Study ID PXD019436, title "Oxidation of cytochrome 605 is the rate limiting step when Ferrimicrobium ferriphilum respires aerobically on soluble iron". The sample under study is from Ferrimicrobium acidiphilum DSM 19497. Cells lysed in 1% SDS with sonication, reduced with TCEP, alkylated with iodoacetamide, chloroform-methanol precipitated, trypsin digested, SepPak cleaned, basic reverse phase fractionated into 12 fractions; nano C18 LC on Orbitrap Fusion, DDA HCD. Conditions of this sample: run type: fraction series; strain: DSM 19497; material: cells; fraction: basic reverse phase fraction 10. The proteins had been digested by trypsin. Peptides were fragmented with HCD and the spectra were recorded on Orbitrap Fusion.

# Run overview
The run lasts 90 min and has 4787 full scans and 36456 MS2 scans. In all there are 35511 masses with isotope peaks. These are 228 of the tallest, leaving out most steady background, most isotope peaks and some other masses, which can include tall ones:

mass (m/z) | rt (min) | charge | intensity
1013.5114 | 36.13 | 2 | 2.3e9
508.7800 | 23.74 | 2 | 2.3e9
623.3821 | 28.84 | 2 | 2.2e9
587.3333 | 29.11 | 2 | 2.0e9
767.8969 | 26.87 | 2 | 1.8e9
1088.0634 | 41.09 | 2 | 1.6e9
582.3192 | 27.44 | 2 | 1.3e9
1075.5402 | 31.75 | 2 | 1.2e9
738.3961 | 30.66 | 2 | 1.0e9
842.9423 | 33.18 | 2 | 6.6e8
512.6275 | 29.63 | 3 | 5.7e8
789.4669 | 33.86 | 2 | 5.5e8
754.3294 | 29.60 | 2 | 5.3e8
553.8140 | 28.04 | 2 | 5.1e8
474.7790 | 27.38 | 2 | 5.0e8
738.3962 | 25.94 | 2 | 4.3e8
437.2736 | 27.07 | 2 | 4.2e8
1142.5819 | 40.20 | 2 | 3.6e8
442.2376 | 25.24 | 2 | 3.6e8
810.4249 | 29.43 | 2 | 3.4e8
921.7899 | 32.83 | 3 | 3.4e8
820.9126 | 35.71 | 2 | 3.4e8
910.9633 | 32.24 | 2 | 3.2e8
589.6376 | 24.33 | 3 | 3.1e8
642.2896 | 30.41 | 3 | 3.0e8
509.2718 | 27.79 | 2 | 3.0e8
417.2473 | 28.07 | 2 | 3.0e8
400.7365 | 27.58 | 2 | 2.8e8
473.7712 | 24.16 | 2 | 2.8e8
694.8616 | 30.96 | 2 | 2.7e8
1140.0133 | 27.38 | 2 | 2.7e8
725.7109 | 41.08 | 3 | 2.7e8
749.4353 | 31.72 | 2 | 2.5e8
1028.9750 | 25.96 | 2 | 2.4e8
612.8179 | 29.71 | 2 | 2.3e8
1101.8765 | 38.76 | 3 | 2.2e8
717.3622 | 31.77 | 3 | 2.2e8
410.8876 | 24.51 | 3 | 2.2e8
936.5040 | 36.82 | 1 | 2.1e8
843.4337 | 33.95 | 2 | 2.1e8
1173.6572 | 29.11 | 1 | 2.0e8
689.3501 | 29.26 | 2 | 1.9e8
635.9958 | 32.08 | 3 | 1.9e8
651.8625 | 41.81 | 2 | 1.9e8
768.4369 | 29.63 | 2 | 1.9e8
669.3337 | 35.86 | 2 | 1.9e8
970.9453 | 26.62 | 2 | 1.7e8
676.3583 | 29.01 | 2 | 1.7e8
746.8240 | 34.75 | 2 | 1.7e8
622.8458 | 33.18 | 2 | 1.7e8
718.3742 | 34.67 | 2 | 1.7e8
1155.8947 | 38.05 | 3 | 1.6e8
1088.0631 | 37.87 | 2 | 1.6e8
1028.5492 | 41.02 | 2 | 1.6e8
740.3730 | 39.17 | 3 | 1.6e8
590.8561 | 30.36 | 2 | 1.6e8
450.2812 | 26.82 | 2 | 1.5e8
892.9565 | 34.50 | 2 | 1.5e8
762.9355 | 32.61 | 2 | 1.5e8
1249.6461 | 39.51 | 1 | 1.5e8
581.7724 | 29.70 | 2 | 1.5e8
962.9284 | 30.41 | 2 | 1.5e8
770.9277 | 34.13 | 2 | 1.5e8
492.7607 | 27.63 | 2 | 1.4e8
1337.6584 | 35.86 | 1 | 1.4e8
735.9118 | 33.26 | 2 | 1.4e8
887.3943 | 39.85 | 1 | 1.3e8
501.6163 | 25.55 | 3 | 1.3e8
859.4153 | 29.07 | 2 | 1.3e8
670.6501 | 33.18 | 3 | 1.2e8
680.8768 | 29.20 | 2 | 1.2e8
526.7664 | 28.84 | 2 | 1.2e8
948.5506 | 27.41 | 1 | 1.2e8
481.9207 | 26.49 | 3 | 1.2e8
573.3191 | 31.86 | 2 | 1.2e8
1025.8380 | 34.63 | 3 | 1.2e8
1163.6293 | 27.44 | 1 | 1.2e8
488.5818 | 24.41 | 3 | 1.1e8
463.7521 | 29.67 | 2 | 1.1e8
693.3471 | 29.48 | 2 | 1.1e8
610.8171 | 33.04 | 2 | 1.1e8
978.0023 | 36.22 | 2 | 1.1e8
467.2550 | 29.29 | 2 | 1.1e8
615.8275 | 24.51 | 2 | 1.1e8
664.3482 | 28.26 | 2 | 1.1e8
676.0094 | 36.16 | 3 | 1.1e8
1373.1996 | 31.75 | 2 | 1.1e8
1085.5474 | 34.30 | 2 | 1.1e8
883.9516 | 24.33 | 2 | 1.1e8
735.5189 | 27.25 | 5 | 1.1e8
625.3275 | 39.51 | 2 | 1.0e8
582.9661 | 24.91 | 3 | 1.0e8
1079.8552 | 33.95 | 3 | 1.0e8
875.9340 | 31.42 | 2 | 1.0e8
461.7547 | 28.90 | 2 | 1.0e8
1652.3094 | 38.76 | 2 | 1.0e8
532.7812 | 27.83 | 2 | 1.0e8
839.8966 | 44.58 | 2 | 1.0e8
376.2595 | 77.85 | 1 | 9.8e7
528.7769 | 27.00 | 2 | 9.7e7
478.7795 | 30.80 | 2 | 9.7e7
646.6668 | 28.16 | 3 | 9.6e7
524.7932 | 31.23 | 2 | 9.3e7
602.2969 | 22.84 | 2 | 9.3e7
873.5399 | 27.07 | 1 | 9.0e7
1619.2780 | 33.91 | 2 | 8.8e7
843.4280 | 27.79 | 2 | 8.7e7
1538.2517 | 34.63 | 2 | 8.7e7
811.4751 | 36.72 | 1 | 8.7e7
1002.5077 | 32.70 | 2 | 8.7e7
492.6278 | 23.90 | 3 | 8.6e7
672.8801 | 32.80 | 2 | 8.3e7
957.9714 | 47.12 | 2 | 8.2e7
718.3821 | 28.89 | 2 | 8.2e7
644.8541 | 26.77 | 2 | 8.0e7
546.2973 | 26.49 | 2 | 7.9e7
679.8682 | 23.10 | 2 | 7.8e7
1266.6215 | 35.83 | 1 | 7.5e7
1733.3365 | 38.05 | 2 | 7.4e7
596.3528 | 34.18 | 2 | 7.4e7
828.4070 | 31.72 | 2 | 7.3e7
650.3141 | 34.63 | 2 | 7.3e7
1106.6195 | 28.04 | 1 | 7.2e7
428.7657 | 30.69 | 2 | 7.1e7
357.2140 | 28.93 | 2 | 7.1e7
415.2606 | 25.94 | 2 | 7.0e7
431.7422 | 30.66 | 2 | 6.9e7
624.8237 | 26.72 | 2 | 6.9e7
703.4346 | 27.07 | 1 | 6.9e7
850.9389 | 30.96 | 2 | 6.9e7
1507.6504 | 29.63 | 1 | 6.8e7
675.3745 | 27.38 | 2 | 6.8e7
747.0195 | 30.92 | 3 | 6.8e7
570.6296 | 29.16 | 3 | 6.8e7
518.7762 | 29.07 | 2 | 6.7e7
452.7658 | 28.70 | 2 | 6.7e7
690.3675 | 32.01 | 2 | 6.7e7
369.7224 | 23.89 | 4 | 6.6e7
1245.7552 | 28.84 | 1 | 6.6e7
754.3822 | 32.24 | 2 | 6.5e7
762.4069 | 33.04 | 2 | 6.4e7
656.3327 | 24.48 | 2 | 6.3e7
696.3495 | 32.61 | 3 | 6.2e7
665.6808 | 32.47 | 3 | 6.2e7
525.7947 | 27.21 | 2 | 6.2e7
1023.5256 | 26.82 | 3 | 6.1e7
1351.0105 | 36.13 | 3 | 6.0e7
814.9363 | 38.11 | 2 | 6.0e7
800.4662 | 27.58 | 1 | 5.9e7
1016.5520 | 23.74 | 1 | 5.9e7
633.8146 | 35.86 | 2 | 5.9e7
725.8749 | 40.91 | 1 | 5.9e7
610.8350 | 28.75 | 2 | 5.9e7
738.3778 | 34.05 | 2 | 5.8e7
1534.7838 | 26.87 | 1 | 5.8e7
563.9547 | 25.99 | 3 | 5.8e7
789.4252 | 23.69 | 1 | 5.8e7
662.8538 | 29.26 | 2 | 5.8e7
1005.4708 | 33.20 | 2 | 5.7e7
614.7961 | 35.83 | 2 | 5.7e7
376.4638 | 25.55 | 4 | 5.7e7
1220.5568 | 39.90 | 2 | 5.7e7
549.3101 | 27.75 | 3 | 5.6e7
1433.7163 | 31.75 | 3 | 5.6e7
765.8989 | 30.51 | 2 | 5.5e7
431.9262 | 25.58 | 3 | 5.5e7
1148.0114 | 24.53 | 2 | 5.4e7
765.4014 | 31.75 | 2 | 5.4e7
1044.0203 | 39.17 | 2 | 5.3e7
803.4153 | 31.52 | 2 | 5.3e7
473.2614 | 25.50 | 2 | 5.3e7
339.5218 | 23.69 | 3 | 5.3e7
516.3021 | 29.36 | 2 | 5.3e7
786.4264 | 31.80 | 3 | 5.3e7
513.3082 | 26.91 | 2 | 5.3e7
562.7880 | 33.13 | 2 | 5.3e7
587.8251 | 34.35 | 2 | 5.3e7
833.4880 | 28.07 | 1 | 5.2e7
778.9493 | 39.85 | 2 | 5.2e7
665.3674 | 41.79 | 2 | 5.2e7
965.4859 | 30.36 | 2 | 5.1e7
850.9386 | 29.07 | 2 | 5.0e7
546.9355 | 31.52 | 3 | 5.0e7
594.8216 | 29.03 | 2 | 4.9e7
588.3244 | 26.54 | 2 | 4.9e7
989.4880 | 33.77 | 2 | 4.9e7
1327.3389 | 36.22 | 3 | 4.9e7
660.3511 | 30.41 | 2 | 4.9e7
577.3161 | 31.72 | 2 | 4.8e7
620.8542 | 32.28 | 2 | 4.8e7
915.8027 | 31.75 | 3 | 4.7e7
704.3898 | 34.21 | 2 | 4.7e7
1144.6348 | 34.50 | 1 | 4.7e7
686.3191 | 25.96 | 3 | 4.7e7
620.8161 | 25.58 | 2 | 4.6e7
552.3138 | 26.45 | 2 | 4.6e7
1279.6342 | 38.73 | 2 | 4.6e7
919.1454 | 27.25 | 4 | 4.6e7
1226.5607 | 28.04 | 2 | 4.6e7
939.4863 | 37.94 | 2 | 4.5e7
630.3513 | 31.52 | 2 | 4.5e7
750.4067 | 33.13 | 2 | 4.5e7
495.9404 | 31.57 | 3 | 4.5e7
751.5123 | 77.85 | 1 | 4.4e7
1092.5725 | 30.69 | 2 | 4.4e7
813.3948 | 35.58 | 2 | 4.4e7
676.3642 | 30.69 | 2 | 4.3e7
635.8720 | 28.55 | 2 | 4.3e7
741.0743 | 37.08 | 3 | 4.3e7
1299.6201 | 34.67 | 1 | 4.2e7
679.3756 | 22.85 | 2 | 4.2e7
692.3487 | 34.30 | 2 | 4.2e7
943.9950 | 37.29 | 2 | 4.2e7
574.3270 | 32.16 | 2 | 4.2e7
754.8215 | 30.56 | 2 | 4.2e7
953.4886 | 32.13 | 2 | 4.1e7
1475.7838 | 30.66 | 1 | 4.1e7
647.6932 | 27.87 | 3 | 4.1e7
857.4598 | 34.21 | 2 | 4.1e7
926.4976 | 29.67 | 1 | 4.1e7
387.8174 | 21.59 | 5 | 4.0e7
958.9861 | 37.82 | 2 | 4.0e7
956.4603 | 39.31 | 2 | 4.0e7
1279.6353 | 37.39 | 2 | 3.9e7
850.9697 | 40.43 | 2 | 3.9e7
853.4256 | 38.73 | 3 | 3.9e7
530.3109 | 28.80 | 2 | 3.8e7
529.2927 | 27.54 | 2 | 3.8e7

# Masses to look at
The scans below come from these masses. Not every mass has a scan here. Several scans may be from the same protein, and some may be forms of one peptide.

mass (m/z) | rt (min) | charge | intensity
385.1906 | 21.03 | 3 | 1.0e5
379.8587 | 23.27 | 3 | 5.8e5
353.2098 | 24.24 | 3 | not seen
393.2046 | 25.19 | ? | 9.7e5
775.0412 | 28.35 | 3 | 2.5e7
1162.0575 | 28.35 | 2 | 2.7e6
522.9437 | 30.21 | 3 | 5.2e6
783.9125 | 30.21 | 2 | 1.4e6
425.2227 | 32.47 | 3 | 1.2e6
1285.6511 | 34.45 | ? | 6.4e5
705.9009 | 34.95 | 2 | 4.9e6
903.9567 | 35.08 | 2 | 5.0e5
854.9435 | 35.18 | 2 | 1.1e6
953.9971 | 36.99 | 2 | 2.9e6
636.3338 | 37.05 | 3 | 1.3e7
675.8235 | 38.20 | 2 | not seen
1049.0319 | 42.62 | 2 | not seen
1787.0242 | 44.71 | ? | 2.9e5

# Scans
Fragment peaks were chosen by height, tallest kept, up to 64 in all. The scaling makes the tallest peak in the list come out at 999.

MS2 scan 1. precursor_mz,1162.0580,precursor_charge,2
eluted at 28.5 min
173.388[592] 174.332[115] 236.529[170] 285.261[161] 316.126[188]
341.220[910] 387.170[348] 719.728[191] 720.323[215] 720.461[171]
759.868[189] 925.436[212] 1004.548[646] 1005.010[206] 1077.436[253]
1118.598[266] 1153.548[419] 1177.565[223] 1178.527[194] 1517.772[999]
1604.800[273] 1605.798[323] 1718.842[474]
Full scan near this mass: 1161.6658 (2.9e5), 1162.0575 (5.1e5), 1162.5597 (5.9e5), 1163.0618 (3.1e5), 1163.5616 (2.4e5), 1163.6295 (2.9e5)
Assignment: WEAAFNSPNSTNPSQLTHPPK - 90%
Source protein: Uncharacterized protein (FEAC_25860, A0A0D8FRA9)
Peak labels: 1517.772 -> y14, 341.220 -> y3, 1004.548 -> y9, 1718.842 -> y16, 1153.548 -> precursor-NH3^2+, 387.170 -> b3, 1605.798 -> y15 isotope, 1604.800 -> y15, 1118.598 -> y10, 316.126 -> b2

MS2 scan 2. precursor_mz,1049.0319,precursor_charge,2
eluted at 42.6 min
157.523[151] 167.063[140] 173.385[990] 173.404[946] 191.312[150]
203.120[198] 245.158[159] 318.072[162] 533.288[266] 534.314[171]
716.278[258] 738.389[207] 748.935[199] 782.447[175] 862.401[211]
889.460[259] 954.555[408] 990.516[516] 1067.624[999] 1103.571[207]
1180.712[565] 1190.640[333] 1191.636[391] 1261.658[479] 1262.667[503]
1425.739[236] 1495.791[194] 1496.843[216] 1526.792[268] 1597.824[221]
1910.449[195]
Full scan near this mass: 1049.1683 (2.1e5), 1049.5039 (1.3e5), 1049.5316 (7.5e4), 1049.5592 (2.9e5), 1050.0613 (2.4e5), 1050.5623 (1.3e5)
Assignment: no peptide assigned

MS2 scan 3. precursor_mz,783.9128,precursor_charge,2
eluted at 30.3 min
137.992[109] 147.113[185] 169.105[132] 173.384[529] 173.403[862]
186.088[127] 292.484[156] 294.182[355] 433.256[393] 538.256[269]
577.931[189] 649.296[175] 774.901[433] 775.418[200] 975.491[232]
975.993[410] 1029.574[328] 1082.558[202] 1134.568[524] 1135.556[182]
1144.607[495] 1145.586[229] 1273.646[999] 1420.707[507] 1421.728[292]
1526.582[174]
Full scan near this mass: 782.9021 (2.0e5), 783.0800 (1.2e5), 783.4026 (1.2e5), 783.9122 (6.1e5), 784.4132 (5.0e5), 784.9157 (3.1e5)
Assignment: IYRPLGLTDDEFK - 85%
Source protein: Phosphoribosylformylglycinamidine synthase subunit PurL (purL, A0A0D8FVE9)
Peak labels: 1273.646 -> b11, 1134.568 -> y10, 1420.707 -> b12, 1144.607 -> b10, 774.901 -> precursor-H2O^2+, 433.256 -> b3, 294.182 -> y2, 1029.574 -> b9, 538.256 -> y4, 147.113 -> y1

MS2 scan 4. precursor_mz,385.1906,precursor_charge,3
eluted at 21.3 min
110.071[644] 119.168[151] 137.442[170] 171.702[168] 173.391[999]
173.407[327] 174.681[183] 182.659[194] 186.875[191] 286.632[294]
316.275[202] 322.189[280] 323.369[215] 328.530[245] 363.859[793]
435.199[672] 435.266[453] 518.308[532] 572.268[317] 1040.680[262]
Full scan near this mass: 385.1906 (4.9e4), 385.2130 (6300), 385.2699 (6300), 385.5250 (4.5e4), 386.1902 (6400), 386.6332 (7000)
Assignment: RYDHM(+15.99)LFR - 99%
Source protein: Phosphoribosylformylglycinamidine synthase subunit PurL (purL, A0A0D8FVE9)
Peak labels: 363.859 -> precursor-CH4SO^3+, 435.199 -> b3, 110.071 -> imm H, 518.308 -> y4-CH4SO, 435.266 -> y3, 572.268 -> b4, 286.632 -> b4^2+, 322.189 -> y2

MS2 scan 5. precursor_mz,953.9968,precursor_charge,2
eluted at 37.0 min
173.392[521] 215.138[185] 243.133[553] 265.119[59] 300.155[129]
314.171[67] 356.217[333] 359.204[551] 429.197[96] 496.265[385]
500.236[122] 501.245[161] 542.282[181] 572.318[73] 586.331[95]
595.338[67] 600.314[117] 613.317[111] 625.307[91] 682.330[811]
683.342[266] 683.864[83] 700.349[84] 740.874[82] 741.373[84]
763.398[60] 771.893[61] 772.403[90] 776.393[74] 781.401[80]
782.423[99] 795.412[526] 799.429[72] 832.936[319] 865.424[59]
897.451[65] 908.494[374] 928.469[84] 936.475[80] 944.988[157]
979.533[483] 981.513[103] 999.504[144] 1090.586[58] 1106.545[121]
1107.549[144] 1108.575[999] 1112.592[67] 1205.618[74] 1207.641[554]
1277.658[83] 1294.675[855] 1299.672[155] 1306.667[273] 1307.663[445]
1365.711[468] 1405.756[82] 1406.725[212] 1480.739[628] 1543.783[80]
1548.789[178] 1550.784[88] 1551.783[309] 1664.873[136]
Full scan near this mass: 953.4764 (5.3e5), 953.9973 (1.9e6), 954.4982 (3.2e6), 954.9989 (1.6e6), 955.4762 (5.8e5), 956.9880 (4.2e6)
Assignment: IELADASVEALLGEHPSR - 99%
Source protein: Phosphoribosylformylglycinamidine synthase subunit PurL (purL, A0A0D8FVE9)
Peak labels: 1108.575 -> y10, 1294.675 -> y12, 682.330 -> y6, 1480.739 -> y14, 1207.641 -> y11, 243.133 -> b2, 359.204 -> y3, 795.412 -> y7, 979.533 -> y9, 1365.711 -> y13, 496.265 -> y4, 908.494 -> y8, 356.217 -> b3, 832.936 -> y16^2+, 1551.783 -> y15, 215.138 -> a2, 542.282 -> b5, 1548.789 -> b15, 944.988 -> precursor-H2O^2+, 999.504 -> b10, 1664.873 -> y16, 300.155 -> int(LAD), 613.317 -> b6, 429.197 -> int(ELAD), 625.307 -> y5, 741.373 -> y14^2+ isotope, 700.349 -> b7, 928.469 -> b9, 1277.658 -> y12-NH3, 740.874 -> y14^2+, 781.401 -> b8-H2O, 776.393 -> y15^2+, 799.429 -> b8, 1112.592 -> b11, 314.171 -> int(ELA), 897.451 -> y17^2+
Likely also present: TYVHVTVLEYDSGGPLR, 2+, precursor 953.49. Ions: 265.119 -> b2, 501.245 -> b4, 586.331 -> y6, 600.314 -> b5, 1106.545 -> y10, 1205.618 -> b10, 1306.667 -> y12

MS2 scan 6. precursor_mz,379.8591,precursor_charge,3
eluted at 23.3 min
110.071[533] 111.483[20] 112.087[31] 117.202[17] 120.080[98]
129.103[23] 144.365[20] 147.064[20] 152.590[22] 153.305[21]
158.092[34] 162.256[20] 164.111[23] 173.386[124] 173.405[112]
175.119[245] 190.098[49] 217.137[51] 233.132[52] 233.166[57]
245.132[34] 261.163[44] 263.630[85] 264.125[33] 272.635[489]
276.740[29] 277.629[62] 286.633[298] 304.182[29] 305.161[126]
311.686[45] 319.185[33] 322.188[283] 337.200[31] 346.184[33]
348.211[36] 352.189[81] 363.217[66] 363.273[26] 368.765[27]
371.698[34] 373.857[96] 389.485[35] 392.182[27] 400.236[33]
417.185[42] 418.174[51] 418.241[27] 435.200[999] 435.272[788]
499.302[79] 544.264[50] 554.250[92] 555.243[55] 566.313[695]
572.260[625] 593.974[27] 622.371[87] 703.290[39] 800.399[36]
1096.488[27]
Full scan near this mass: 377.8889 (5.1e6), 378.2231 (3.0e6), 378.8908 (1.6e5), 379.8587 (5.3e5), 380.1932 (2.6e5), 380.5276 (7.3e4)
Against scan 4, this peptide measures about 15.99 Da lighter. The peaks in common include scan 4's b3, b4, b4^2+, y2 and y3.
Assignment: RYDHMLFR - 99%
Source protein: Phosphoribosylformylglycinamidine synthase subunit PurL (purL, A0A0D8FVE9)
Peak labels: 435.200 -> b3, 435.272 -> y3, 566.313 -> y4, 572.260 -> b4, 110.071 -> imm H, 286.633 -> b4^2+, 322.188 -> y2, 175.119 -> y1, 305.161 -> y2-NH3, 120.080 -> imm F, 373.857 -> precursor-H2O^3+, 554.250 -> b4-H2O, 352.189 -> y5^2+, 277.629 -> b4-H2O^2+, 233.166 -> int(LF-CO), 418.174 -> b3-NH3, 217.137 -> int(ML-CO), 544.264 -> a4, 261.163 -> int(LF), 417.185 -> b3-H2O, 158.092 -> y1-NH3, 245.132 -> int(ML), 112.087 -> imm R-NH3

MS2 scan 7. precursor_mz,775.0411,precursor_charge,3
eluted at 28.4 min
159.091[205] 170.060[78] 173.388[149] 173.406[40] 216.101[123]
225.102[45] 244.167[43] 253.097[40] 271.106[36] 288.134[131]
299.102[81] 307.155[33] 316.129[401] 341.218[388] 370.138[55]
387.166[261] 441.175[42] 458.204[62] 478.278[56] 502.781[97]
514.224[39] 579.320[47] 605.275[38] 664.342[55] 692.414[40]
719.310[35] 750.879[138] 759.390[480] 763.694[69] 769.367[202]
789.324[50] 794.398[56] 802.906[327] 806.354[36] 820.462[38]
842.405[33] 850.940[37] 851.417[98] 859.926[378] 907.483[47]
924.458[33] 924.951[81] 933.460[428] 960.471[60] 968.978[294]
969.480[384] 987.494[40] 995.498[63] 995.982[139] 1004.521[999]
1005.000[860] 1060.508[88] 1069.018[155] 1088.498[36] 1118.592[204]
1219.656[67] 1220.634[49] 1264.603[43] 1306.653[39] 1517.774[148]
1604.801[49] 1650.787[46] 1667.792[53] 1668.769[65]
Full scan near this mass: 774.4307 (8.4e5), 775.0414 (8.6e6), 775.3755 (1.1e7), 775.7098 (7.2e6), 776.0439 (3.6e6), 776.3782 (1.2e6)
Same neutral mass as scan 1, in a different charge state and at about the same time. The peaks in common include that scan's b2, b3, y3, y10, y14 and y15.
Assignment: WEAAFNSPNSTNPSQLTHPPK - 99%
Source protein: Uncharacterized protein (FEAC_25860, A0A0D8FRA9)
Peak labels: 759.390 -> y14^2+, 933.460 -> y17^2+, 316.129 -> b2, 341.218 -> y3, 969.480 -> y18^2+ isotope, 859.926 -> y16^2+, 802.906 -> y15^2+, 968.978 -> y18^2+, 387.166 -> b3, 159.091 -> imm W, 1118.592 -> y10, 769.367 -> precursor-NH3^3+, 1069.018 -> y20^2+, 1517.774 -> y14, 995.982 -> y19-NH3^2+, 750.879 -> y14-NH3^2+, 288.134 -> a2, 851.417 -> y16-NH3^2+, 502.781 -> y9^2+, 1060.508 -> y20-NH3^2+, 924.951 -> y17-NH3^2+, 1219.656 -> y11, 995.498 -> y19-H2O^2+, 458.204 -> b4, 960.471 -> y18-NH3^2+, 794.398 -> y15-NH3^2+, 478.278 -> y4, 664.342 -> int(PSQLTH), 789.324 -> b7-NH3, 1604.801 -> y15, 579.320 -> y5, 244.167 -> y2, 692.414 -> y6, 514.224 -> int(PNSTN), 1306.653 -> y12, 820.462 -> y7, 605.275 -> b5, 806.354 -> b7, 719.310 -> b6, 924.458 -> y17-H2O^2+

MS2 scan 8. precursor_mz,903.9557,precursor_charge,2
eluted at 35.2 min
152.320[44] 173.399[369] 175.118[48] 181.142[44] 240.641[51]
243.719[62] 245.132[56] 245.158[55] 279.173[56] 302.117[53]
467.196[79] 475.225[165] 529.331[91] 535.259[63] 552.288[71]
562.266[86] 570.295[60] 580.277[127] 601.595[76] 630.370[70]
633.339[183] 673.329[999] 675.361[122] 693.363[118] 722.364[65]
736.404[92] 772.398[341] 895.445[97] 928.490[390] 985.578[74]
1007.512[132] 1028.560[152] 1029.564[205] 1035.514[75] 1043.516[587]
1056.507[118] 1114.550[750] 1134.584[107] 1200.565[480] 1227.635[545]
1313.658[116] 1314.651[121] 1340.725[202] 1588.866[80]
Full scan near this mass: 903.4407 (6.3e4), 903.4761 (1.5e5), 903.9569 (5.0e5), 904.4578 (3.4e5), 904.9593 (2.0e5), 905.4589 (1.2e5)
Assignment: AM(+15.99)TFLLADGVVPTNEGR - 99%
Source protein: Alanine--tRNA ligase (alaS, A0A0D8FXD1)
Peak labels: 673.329 -> y6, 1114.550 -> y11, 1043.516 -> y10, 1227.635 -> y12, 928.490 -> y9, 772.398 -> y7, 1340.725 -> y13, 475.225 -> y4, 580.277 -> b5, 675.361 -> b6-H2O, 1314.651 -> b13-H2O, 693.363 -> b6, 1134.584 -> b11, 895.445 -> precursor-NH3^2+, 562.266 -> b5-H2O, 467.196 -> b4, 1035.514 -> b10, 552.288 -> a5, 302.117 -> b3-H2O, 175.118 -> y1

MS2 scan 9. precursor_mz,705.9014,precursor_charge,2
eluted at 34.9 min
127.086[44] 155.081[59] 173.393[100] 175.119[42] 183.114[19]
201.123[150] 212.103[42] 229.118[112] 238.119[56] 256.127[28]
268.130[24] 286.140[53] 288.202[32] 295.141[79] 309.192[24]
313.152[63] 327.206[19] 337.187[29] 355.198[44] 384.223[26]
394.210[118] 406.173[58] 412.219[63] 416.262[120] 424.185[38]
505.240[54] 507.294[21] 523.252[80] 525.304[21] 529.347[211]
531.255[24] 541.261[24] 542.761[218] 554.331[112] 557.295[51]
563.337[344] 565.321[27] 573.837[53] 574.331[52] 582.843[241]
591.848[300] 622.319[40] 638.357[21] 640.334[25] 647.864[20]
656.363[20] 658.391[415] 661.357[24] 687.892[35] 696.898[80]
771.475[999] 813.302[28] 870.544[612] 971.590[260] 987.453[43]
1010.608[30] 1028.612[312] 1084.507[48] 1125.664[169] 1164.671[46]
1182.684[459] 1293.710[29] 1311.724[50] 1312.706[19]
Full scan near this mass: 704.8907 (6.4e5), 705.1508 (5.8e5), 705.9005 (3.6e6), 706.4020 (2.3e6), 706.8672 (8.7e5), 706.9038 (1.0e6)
Assignment: VEGPGTVLEIQLR - 99%
Source protein: Small ribosomal subunit protein uS8 (rpsH, A0A0D8FX57)
Peak labels: 771.475 -> y6, 870.544 -> y7, 1182.684 -> y11, 658.391 -> y5, 563.337 -> y10^2+, 1028.612 -> y9, 591.848 -> y11^2+, 971.590 -> y8, 582.843 -> y11-H2O^2+, 529.347 -> y4, 1125.664 -> y10, 201.123 -> a2, 416.262 -> y3, 229.118 -> b2, 554.331 -> y10-H2O^2+, 523.252 -> b6-H2O, 696.898 -> precursor-H2O^2+, 313.152 -> int(GPGT), 155.081 -> int(GP), 238.119 -> int(PGT-H2O), 286.140 -> b3, 1311.724 -> y12, 1164.671 -> y11-H2O, 355.198 -> int(PGTV), 127.086 -> int(GP-CO), 175.119 -> y1, 212.103 -> int(GPG), 622.319 -> b7-H2O, 288.202 -> y2, 1010.608 -> y9-H2O, 1293.710 -> y12-H2O, 256.127 -> int(PGT), 640.334 -> b7, 268.130 -> b3-H2O, 541.261 -> b6, 656.363 -> y12^2+, 647.864 -> y12-NH3^2+

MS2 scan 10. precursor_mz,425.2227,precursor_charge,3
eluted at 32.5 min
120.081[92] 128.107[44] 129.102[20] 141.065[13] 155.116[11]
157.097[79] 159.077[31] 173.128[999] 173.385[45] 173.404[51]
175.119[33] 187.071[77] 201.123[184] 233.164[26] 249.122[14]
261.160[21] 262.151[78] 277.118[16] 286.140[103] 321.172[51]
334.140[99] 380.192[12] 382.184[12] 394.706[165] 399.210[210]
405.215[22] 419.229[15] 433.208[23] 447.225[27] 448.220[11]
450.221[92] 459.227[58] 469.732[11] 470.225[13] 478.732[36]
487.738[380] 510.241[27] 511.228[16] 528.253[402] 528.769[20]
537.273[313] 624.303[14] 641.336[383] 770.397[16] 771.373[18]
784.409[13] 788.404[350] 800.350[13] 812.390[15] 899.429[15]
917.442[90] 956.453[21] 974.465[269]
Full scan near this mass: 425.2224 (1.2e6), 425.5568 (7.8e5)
Assignment: SIVGEFLEHSR - 99%
Source protein: Polyphosphate kinase (ppk, A0A0D8FYC9)
Peak labels: 173.128 -> a2, 528.253 -> y4, 641.336 -> y5, 487.738 -> y8^2+, 788.404 -> y6, 537.273 -> y9^2+, 974.465 -> y8, 399.210 -> y3, 201.123 -> b2, 394.706 -> y6^2+, 286.140 -> int(VGE), 334.140 -> int(GEF), 120.081 -> imm F, 450.221 -> y7-H2O^2+, 917.442 -> y7, 157.097 -> int(VG), 262.151 -> y2, 187.071 -> int(GE), 459.227 -> y7^2+, 321.172 -> y5^2+, 478.732 -> y8-H2O^2+, 175.119 -> y1, 159.077 -> int(GE-CO), 447.225 -> int(GEFL), 510.241 -> y4-H2O, 233.164 -> int(FL-CO), 433.208 -> int(VGEF), 956.453 -> y8-H2O, 261.160 -> int(FL), 129.102 -> int(VG-CO), 771.373 -> y6-NH3, 277.118 -> int(EF), 770.397 -> y6-H2O, 511.228 -> y4-NH3, 899.429 -> y7-H2O, 249.122 -> int(EF-CO), 380.192 -> int(LEH), 382.184 -> y3-NH3

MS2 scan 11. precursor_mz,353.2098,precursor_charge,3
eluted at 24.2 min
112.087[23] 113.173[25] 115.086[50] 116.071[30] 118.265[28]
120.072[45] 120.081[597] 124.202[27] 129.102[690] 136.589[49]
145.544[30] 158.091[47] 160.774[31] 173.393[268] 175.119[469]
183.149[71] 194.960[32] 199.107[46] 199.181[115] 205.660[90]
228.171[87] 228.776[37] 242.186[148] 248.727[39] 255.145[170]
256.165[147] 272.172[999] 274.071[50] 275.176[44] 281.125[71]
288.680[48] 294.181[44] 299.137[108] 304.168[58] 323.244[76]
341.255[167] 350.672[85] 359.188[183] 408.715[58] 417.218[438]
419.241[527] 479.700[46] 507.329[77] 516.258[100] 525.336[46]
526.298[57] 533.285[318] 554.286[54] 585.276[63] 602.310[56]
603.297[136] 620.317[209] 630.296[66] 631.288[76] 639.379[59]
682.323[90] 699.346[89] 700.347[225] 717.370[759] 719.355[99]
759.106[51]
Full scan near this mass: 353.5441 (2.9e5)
Assignment: IKVPSNFPR - 99%
Source protein: Polyphosphate kinase (ppk, A0A0D8FYC9)
Peak labels: 272.172 -> y2, 717.370 -> y6, 120.081 -> imm F, 419.241 -> y3, 175.119 -> y1, 533.285 -> y4, 700.347 -> y6-NH3, 620.317 -> y5, 359.188 -> y6^2+, 255.145 -> y2-NH3, 341.255 -> b3, 242.186 -> b2, 603.297 -> y5-NH3, 299.137 -> int(PSN), 516.258 -> y4-NH3, 228.171 -> int(KV), 350.672 -> y6-NH3^2+, 507.329 -> b5-H2O, 323.244 -> b3-H2O, 281.125 -> int(PSN-H2O), 639.379 -> b6, 602.310 -> y5-H2O, 136.589 -> y2^2+, 158.091 -> y1-NH3, 525.336 -> b5, 112.087 -> imm R-NH3

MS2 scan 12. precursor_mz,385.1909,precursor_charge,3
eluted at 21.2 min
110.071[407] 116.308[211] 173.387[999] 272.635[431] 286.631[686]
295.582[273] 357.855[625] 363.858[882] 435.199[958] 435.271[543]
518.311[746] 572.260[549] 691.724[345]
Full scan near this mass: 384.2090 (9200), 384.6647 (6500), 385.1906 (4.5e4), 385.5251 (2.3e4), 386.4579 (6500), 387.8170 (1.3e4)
The same precursor as scan 4 and at about the same time. Recurring here: scan 4's b3, b4, b4^2+ and y3.
Assignment: RYDHM(+15.99)LFR - 90%
Source protein: Phosphoribosylformylglycinamidine synthase subunit PurL (purL, A0A0D8FVE9)
Peak labels: 435.199 -> b3, 363.858 -> precursor-CH4SO^3+, 518.311 -> y4-CH4SO, 286.631 -> b4^2+, 572.260 -> b4, 435.271 -> y3, 110.071 -> imm H

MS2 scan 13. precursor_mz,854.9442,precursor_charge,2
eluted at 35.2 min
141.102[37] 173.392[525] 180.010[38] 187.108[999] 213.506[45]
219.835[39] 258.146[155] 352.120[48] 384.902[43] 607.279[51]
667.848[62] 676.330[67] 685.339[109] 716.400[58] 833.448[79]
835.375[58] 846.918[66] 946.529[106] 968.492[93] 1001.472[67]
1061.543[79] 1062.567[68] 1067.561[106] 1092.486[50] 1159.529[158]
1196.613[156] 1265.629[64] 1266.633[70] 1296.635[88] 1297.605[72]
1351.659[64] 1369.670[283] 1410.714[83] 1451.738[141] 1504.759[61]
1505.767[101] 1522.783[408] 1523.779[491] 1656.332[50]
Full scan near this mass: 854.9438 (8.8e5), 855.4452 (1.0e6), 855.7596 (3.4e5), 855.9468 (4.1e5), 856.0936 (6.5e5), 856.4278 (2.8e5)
Assignment: ILKEEGYIDGFSVAPA - 90%
Source protein: Small ribosomal subunit protein uS8 (rpsH, A0A0D8FX57)
Peak labels: 187.108 -> y2, 1523.779 -> b14 isotope, 1522.783 -> b14, 258.146 -> y3, 1451.738 -> b13, 946.529 -> b8, 1505.767 -> b14-NH3, 1061.543 -> b9, 833.448 -> b7, 1266.633 -> b11 isotope, 1265.629 -> b11, 667.848 -> b12-H2O^2+, 1504.759 -> b14-H2O

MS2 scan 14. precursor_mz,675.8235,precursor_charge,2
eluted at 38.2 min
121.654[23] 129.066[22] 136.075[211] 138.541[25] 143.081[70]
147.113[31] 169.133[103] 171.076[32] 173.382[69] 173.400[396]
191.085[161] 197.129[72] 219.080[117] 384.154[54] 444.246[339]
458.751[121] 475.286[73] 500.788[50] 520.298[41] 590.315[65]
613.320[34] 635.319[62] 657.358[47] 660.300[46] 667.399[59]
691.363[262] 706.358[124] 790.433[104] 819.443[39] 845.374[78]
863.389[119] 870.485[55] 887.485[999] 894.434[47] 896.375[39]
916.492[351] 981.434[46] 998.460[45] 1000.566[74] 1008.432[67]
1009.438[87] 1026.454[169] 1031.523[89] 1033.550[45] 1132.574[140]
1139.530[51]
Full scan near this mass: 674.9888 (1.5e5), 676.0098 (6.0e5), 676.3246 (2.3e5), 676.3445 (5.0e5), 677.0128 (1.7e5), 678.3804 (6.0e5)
Assignment: SMTDPIADMLTR - 99%
Source protein: Small ribosomal subunit protein uS8 (rpsH, A0A0D8FX57)
Peak labels: 916.492 -> y8, 191.085 -> a2, 1132.574 -> y10, 706.358 -> y6, 458.751 -> y8^2+, 219.080 -> b2, 1031.523 -> y9, 635.319 -> y5, 520.298 -> y4, 819.443 -> y7

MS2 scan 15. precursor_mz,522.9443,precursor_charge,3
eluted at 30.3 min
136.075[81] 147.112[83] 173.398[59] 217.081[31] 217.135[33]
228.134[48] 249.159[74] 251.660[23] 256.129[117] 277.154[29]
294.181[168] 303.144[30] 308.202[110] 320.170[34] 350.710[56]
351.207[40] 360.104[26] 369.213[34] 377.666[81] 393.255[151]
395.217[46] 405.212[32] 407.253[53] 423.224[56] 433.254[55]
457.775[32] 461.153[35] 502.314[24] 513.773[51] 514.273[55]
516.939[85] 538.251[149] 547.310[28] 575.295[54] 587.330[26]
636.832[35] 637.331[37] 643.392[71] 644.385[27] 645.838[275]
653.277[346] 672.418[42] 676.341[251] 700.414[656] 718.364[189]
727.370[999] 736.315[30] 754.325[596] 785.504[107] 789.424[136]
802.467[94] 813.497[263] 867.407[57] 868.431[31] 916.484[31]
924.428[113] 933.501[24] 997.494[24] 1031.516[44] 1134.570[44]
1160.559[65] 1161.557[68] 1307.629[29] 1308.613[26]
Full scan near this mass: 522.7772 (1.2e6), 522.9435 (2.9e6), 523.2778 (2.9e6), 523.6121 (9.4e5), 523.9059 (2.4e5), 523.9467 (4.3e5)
The same neutral mass as scan 3, at another charge and at about the same time. Recurring here: scan 3's b3, y1, y2, y4 and y10.
Assignment: IYRPLGLTDDEFK - 99%
Source protein: Phosphoribosylformylglycinamidine synthase subunit PurL (purL, A0A0D8FVE9)
Peak labels: 727.370 -> y12^2+, 700.414 -> b6, 754.325 -> y6, 653.277 -> y5, 645.838 -> y11^2+, 813.497 -> b7, 718.364 -> y12-H2O^2+, 294.181 -> y2, 538.251 -> y4, 924.428 -> y8, 785.504 -> a7, 516.939 -> precursor-H2O^3+, 147.112 -> y1, 377.666 -> y6^2+, 136.075 -> imm Y, 249.159 -> a2, 643.392 -> b5, 867.407 -> y7, 350.710 -> b6^2+, 423.224 -> y3, 433.254 -> b3, 407.253 -> b7^2+, 1134.570 -> y10, 672.418 -> a6, 637.331 -> b11^2+, 636.832 -> y11-H2O^2+, 461.153 -> int(TDDE), 320.170 -> int(YR), 405.212 -> y3-H2O, 457.775 -> b8^2+, 217.081 -> int(TD), 736.315 -> y6-H2O, 277.154 -> b2, 360.104 -> int(DDE)

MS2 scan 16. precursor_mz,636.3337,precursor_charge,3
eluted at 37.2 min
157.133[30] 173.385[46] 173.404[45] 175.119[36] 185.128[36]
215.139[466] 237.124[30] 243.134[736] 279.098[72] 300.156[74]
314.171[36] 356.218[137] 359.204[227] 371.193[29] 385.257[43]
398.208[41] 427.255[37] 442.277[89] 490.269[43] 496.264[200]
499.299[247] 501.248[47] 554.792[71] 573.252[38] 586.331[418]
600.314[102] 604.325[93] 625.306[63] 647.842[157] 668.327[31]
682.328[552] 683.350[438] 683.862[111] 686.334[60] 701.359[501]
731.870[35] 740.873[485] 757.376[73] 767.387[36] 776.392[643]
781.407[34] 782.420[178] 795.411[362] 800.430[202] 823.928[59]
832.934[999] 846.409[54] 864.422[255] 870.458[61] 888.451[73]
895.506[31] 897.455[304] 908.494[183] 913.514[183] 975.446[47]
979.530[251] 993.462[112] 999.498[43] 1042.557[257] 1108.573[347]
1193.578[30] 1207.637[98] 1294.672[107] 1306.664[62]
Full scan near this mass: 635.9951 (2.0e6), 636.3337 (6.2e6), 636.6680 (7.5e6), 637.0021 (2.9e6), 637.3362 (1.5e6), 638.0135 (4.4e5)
Same neutral mass as scan 5, at another charge and at about the same time. Shared peaks include scan 5's y9, y10, y11, y12, y14^2+, y15^2+, y16^2+ and y17^2+.
Assignment: IELADASVEALLGEHPSR - 99%
Source protein: Phosphoribosylformylglycinamidine synthase subunit PurL (purL, A0A0D8FVE9)
Peak labels: 832.934 -> y16^2+, 243.134 -> b2, 776.392 -> y15^2+, 682.328 -> y6, 740.873 -> y14^2+, 215.139 -> a2, 795.411 -> y7, 1108.573 -> y10, 897.455 -> y17^2+, 979.530 -> y9, 359.204 -> y3, 496.264 -> y4, 908.494 -> y8, 647.842 -> y12^2+, 356.218 -> b3, 1294.672 -> y12, 1207.637 -> y11, 604.325 -> y11^2+, 300.156 -> int(LAD), 888.451 -> y17-H2O^2+, 554.792 -> y10^2+, 625.306 -> y5, 823.928 -> y16-H2O^2+, 490.269 -> y9^2+, 999.498 -> b10, 398.208 -> y7^2+, 427.255 -> b4, 767.387 -> y15-H2O^2+, 185.128 -> int(LA), 175.119 -> y1, 314.171 -> int(ELA), 731.870 -> y14-H2O^2+, 781.407 -> b8-H2O, 157.133 -> int(LA-CO), 371.193 -> int(LADA)
Likely also present: TYVHVTVLEYDSGGPLR, 3+, precursor 635.99. Ions: 385.257 -> y3, 442.277 -> y4, 499.299 -> y5, 501.248 -> b4, 586.331 -> y6, 600.314 -> b5, 701.359 -> b6, 800.430 -> b7, 864.422 -> y8, 913.514 -> b8, 993.462 -> y9, 1042.557 -> b9, 1306.664 -> y12

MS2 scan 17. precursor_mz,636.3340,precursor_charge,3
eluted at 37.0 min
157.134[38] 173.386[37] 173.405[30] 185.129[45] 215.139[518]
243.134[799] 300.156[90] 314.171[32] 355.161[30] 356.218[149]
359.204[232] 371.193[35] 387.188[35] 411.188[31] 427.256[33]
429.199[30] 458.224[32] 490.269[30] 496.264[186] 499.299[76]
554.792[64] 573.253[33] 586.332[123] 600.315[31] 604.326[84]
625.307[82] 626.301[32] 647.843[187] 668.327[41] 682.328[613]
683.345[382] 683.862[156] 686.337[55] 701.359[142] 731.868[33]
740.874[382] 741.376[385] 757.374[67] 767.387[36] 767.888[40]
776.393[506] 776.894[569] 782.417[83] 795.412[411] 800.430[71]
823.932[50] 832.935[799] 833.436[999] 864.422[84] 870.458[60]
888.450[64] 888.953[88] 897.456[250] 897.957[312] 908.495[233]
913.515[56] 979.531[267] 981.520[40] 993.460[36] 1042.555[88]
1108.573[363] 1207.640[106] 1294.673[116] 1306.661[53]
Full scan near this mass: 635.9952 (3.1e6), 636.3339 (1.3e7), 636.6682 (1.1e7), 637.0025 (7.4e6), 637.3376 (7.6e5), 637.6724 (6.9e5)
Same precursor as scan 16 and at about the same time. Shared peaks include that scan's y11, y11^2+, y12, y12^2+, y14^2+, y15^2+, y16^2+ and y17^2+.
Assignment: IELADASVEALLGEHPSR - 99%
Source protein: Phosphoribosylformylglycinamidine synthase subunit PurL (purL, A0A0D8FVE9)
Peak labels: 833.436 -> y16^2+ isotope, 243.134 -> b2, 832.935 -> y16^2+, 682.328 -> y6, 776.894 -> y15^2+ isotope, 215.139 -> a2, 776.393 -> y15^2+, 795.412 -> y7, 741.376 -> y14^2+ isotope, 740.874 -> y14^2+, 1108.573 -> y10, 897.957 -> y17^2+ isotope, 979.531 -> y9, 897.456 -> y17^2+, 908.495 -> y8, 359.204 -> y3, 647.843 -> y12^2+, 496.264 -> y4, 356.218 -> b3, 1294.673 -> y12, 1207.640 -> y11, 300.156 -> int(LAD), 888.953 -> y17-H2O^2+ isotope, 604.326 -> y11^2+, 625.307 -> y5, 888.450 -> y17-H2O^2+, 554.792 -> y10^2+, 823.932 -> y16-H2O^2+, 185.129 -> int(LA), 767.888 -> y15-H2O^2+ isotope, 157.134 -> int(LA-CO), 767.387 -> y15-H2O^2+, 371.193 -> int(LADA), 387.188 -> int(ASVE), 427.256 -> b4, 731.868 -> y14-H2O^2+, 314.171 -> int(ELA), 490.269 -> y9^2+, 429.199 -> int(ELAD)
Likely also present: TYVHVTVLEYDSGGPLR, 3+, precursor 635.99. Ions: 499.299 -> y5, 586.332 -> y6, 600.315 -> b5, 701.359 -> b6, 800.430 -> b7, 864.422 -> y8, 913.515 -> b8, 993.460 -> y9, 1042.555 -> b9, 1306.661 -> y12

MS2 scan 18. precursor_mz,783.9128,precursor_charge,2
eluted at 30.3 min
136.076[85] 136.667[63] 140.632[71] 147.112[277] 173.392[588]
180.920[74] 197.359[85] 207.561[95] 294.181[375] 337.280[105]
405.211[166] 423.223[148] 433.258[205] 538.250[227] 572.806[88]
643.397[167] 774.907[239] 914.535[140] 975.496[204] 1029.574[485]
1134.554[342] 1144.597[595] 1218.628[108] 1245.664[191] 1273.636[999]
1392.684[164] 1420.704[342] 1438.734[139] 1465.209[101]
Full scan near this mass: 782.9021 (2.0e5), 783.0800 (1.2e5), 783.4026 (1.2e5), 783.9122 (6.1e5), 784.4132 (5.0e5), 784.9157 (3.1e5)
The same precursor as scan 3 and at about the same time. The peaks in common include scan 3's b9, b10, b11, b12, y1, y2, y4 and y10.
Assignment: IYRPLGLTDDEFK - 99%
Source protein: Phosphoribosylformylglycinamidine synthase subunit PurL (purL, A0A0D8FVE9)
Peak labels: 1273.636 -> b11, 1144.597 -> b10, 1029.574 -> b9, 294.181 -> y2, 1420.704 -> b12, 1134.554 -> y10, 147.112 -> y1, 774.907 -> precursor-H2O^2+, 538.250 -> y4, 433.258 -> b3, 643.397 -> b5, 405.211 -> y3-H2O, 423.223 -> y3, 914.535 -> b8, 572.806 -> b10^2+, 136.076 -> imm Y

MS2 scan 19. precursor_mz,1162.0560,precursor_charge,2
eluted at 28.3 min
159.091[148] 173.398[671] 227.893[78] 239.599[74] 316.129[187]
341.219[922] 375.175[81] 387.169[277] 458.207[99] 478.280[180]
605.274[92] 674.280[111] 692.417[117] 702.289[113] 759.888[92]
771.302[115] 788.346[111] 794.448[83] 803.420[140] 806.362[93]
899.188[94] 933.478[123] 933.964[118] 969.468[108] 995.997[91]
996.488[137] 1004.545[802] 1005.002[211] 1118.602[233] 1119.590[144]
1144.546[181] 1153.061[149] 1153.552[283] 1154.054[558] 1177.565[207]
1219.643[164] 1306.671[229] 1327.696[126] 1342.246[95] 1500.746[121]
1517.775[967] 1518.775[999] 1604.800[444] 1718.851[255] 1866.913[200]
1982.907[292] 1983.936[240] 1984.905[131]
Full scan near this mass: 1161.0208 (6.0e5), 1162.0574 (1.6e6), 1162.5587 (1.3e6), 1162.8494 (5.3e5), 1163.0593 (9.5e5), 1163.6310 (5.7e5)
Same precursor as scan 1 and at about the same time. The peaks in common include scan 1's b2, b3, y3, y9, y10, y14, y15 and y16.
Assignment: WEAAFNSPNSTNPSQLTHPPK - 99%
Source protein: Uncharacterized protein (FEAC_25860, A0A0D8FRA9)
Peak labels: 1518.775 -> y14 isotope, 1517.775 -> y14, 341.219 -> y3, 1004.545 -> y9, 1154.054 -> precursor-NH3^2+ isotope, 1604.800 -> y15, 1982.907 -> b18, 1153.552 -> precursor-NH3^2+, 387.169 -> b3, 1718.851 -> y16, 1118.602 -> y10, 1306.671 -> y12, 316.129 -> b2, 478.280 -> y4, 1219.643 -> y11, 1153.061 -> precursor-H2O^2+, 159.091 -> imm W, 933.478 -> y17^2+, 1500.746 -> y14-NH3, 692.417 -> y6, 702.289 -> b6-NH3, 788.346 -> b7-H2O, 458.207 -> b4, 806.362 -> b7, 605.274 -> b5, 995.997 -> y19-NH3^2+

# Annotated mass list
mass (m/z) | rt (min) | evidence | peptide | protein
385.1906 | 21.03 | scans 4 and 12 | RYDHM(+15.99)LFR | purL
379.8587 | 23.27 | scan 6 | RYDHMLFR | purL
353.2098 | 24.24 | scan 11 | IKVPSNFPR | ppk
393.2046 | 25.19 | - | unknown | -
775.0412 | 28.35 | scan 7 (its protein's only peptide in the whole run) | WEAAFNSPNSTNPSQLTHPPK | Uncharacterized protein (A0A0D8FRA9) (rests on one peptide)
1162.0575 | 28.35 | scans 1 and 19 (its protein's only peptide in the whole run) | WEAAFNSPNSTNPSQLTHPPK | Uncharacterized protein (A0A0D8FRA9) (rests on one peptide)
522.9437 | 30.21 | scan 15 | IYRPLGLTDDEFK | purL
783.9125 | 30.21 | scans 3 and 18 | IYRPLGLTDDEFK | purL
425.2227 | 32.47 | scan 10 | SIVGEFLEHSR | ppk
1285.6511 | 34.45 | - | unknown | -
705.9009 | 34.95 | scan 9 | VEGPGTVLEIQLR | rpsH
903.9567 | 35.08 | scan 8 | AM(+15.99)TFLLADGVVPTNEGR | alaS
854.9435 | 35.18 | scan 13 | ILKEEGYIDGFSVAPA | rpsH
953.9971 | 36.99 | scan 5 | IELADASVEALLGEHPSR | purL
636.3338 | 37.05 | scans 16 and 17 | IELADASVEALLGEHPSR | purL
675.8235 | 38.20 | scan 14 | SMTDPIADMLTR | rpsH
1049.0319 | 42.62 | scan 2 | unknown | -
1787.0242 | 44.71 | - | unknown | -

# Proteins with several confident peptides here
- Scans 3, 4, 5, 6, 12, 15, 16, 17 and 18: 3 peptides of Phosphoribosylformylglycinamidine synthase subunit PurL (purL, A0A0D8FVE9). These scans cover residues 5-17, 424-431 and 659-676 of its 724 residues.
- Scans 9, 13 and 14: 3 peptides of Small ribosomal subunit protein uS8 (rpsH, A0A0D8FX57). These scans cover residues 2-13 and 39-67 of its 136 residues.
- Scans 10 and 11: 2 peptides of Polyphosphate kinase (ppk, A0A0D8FYC9). These scans cover residues 192-200 and 593-603 of its 698 residues.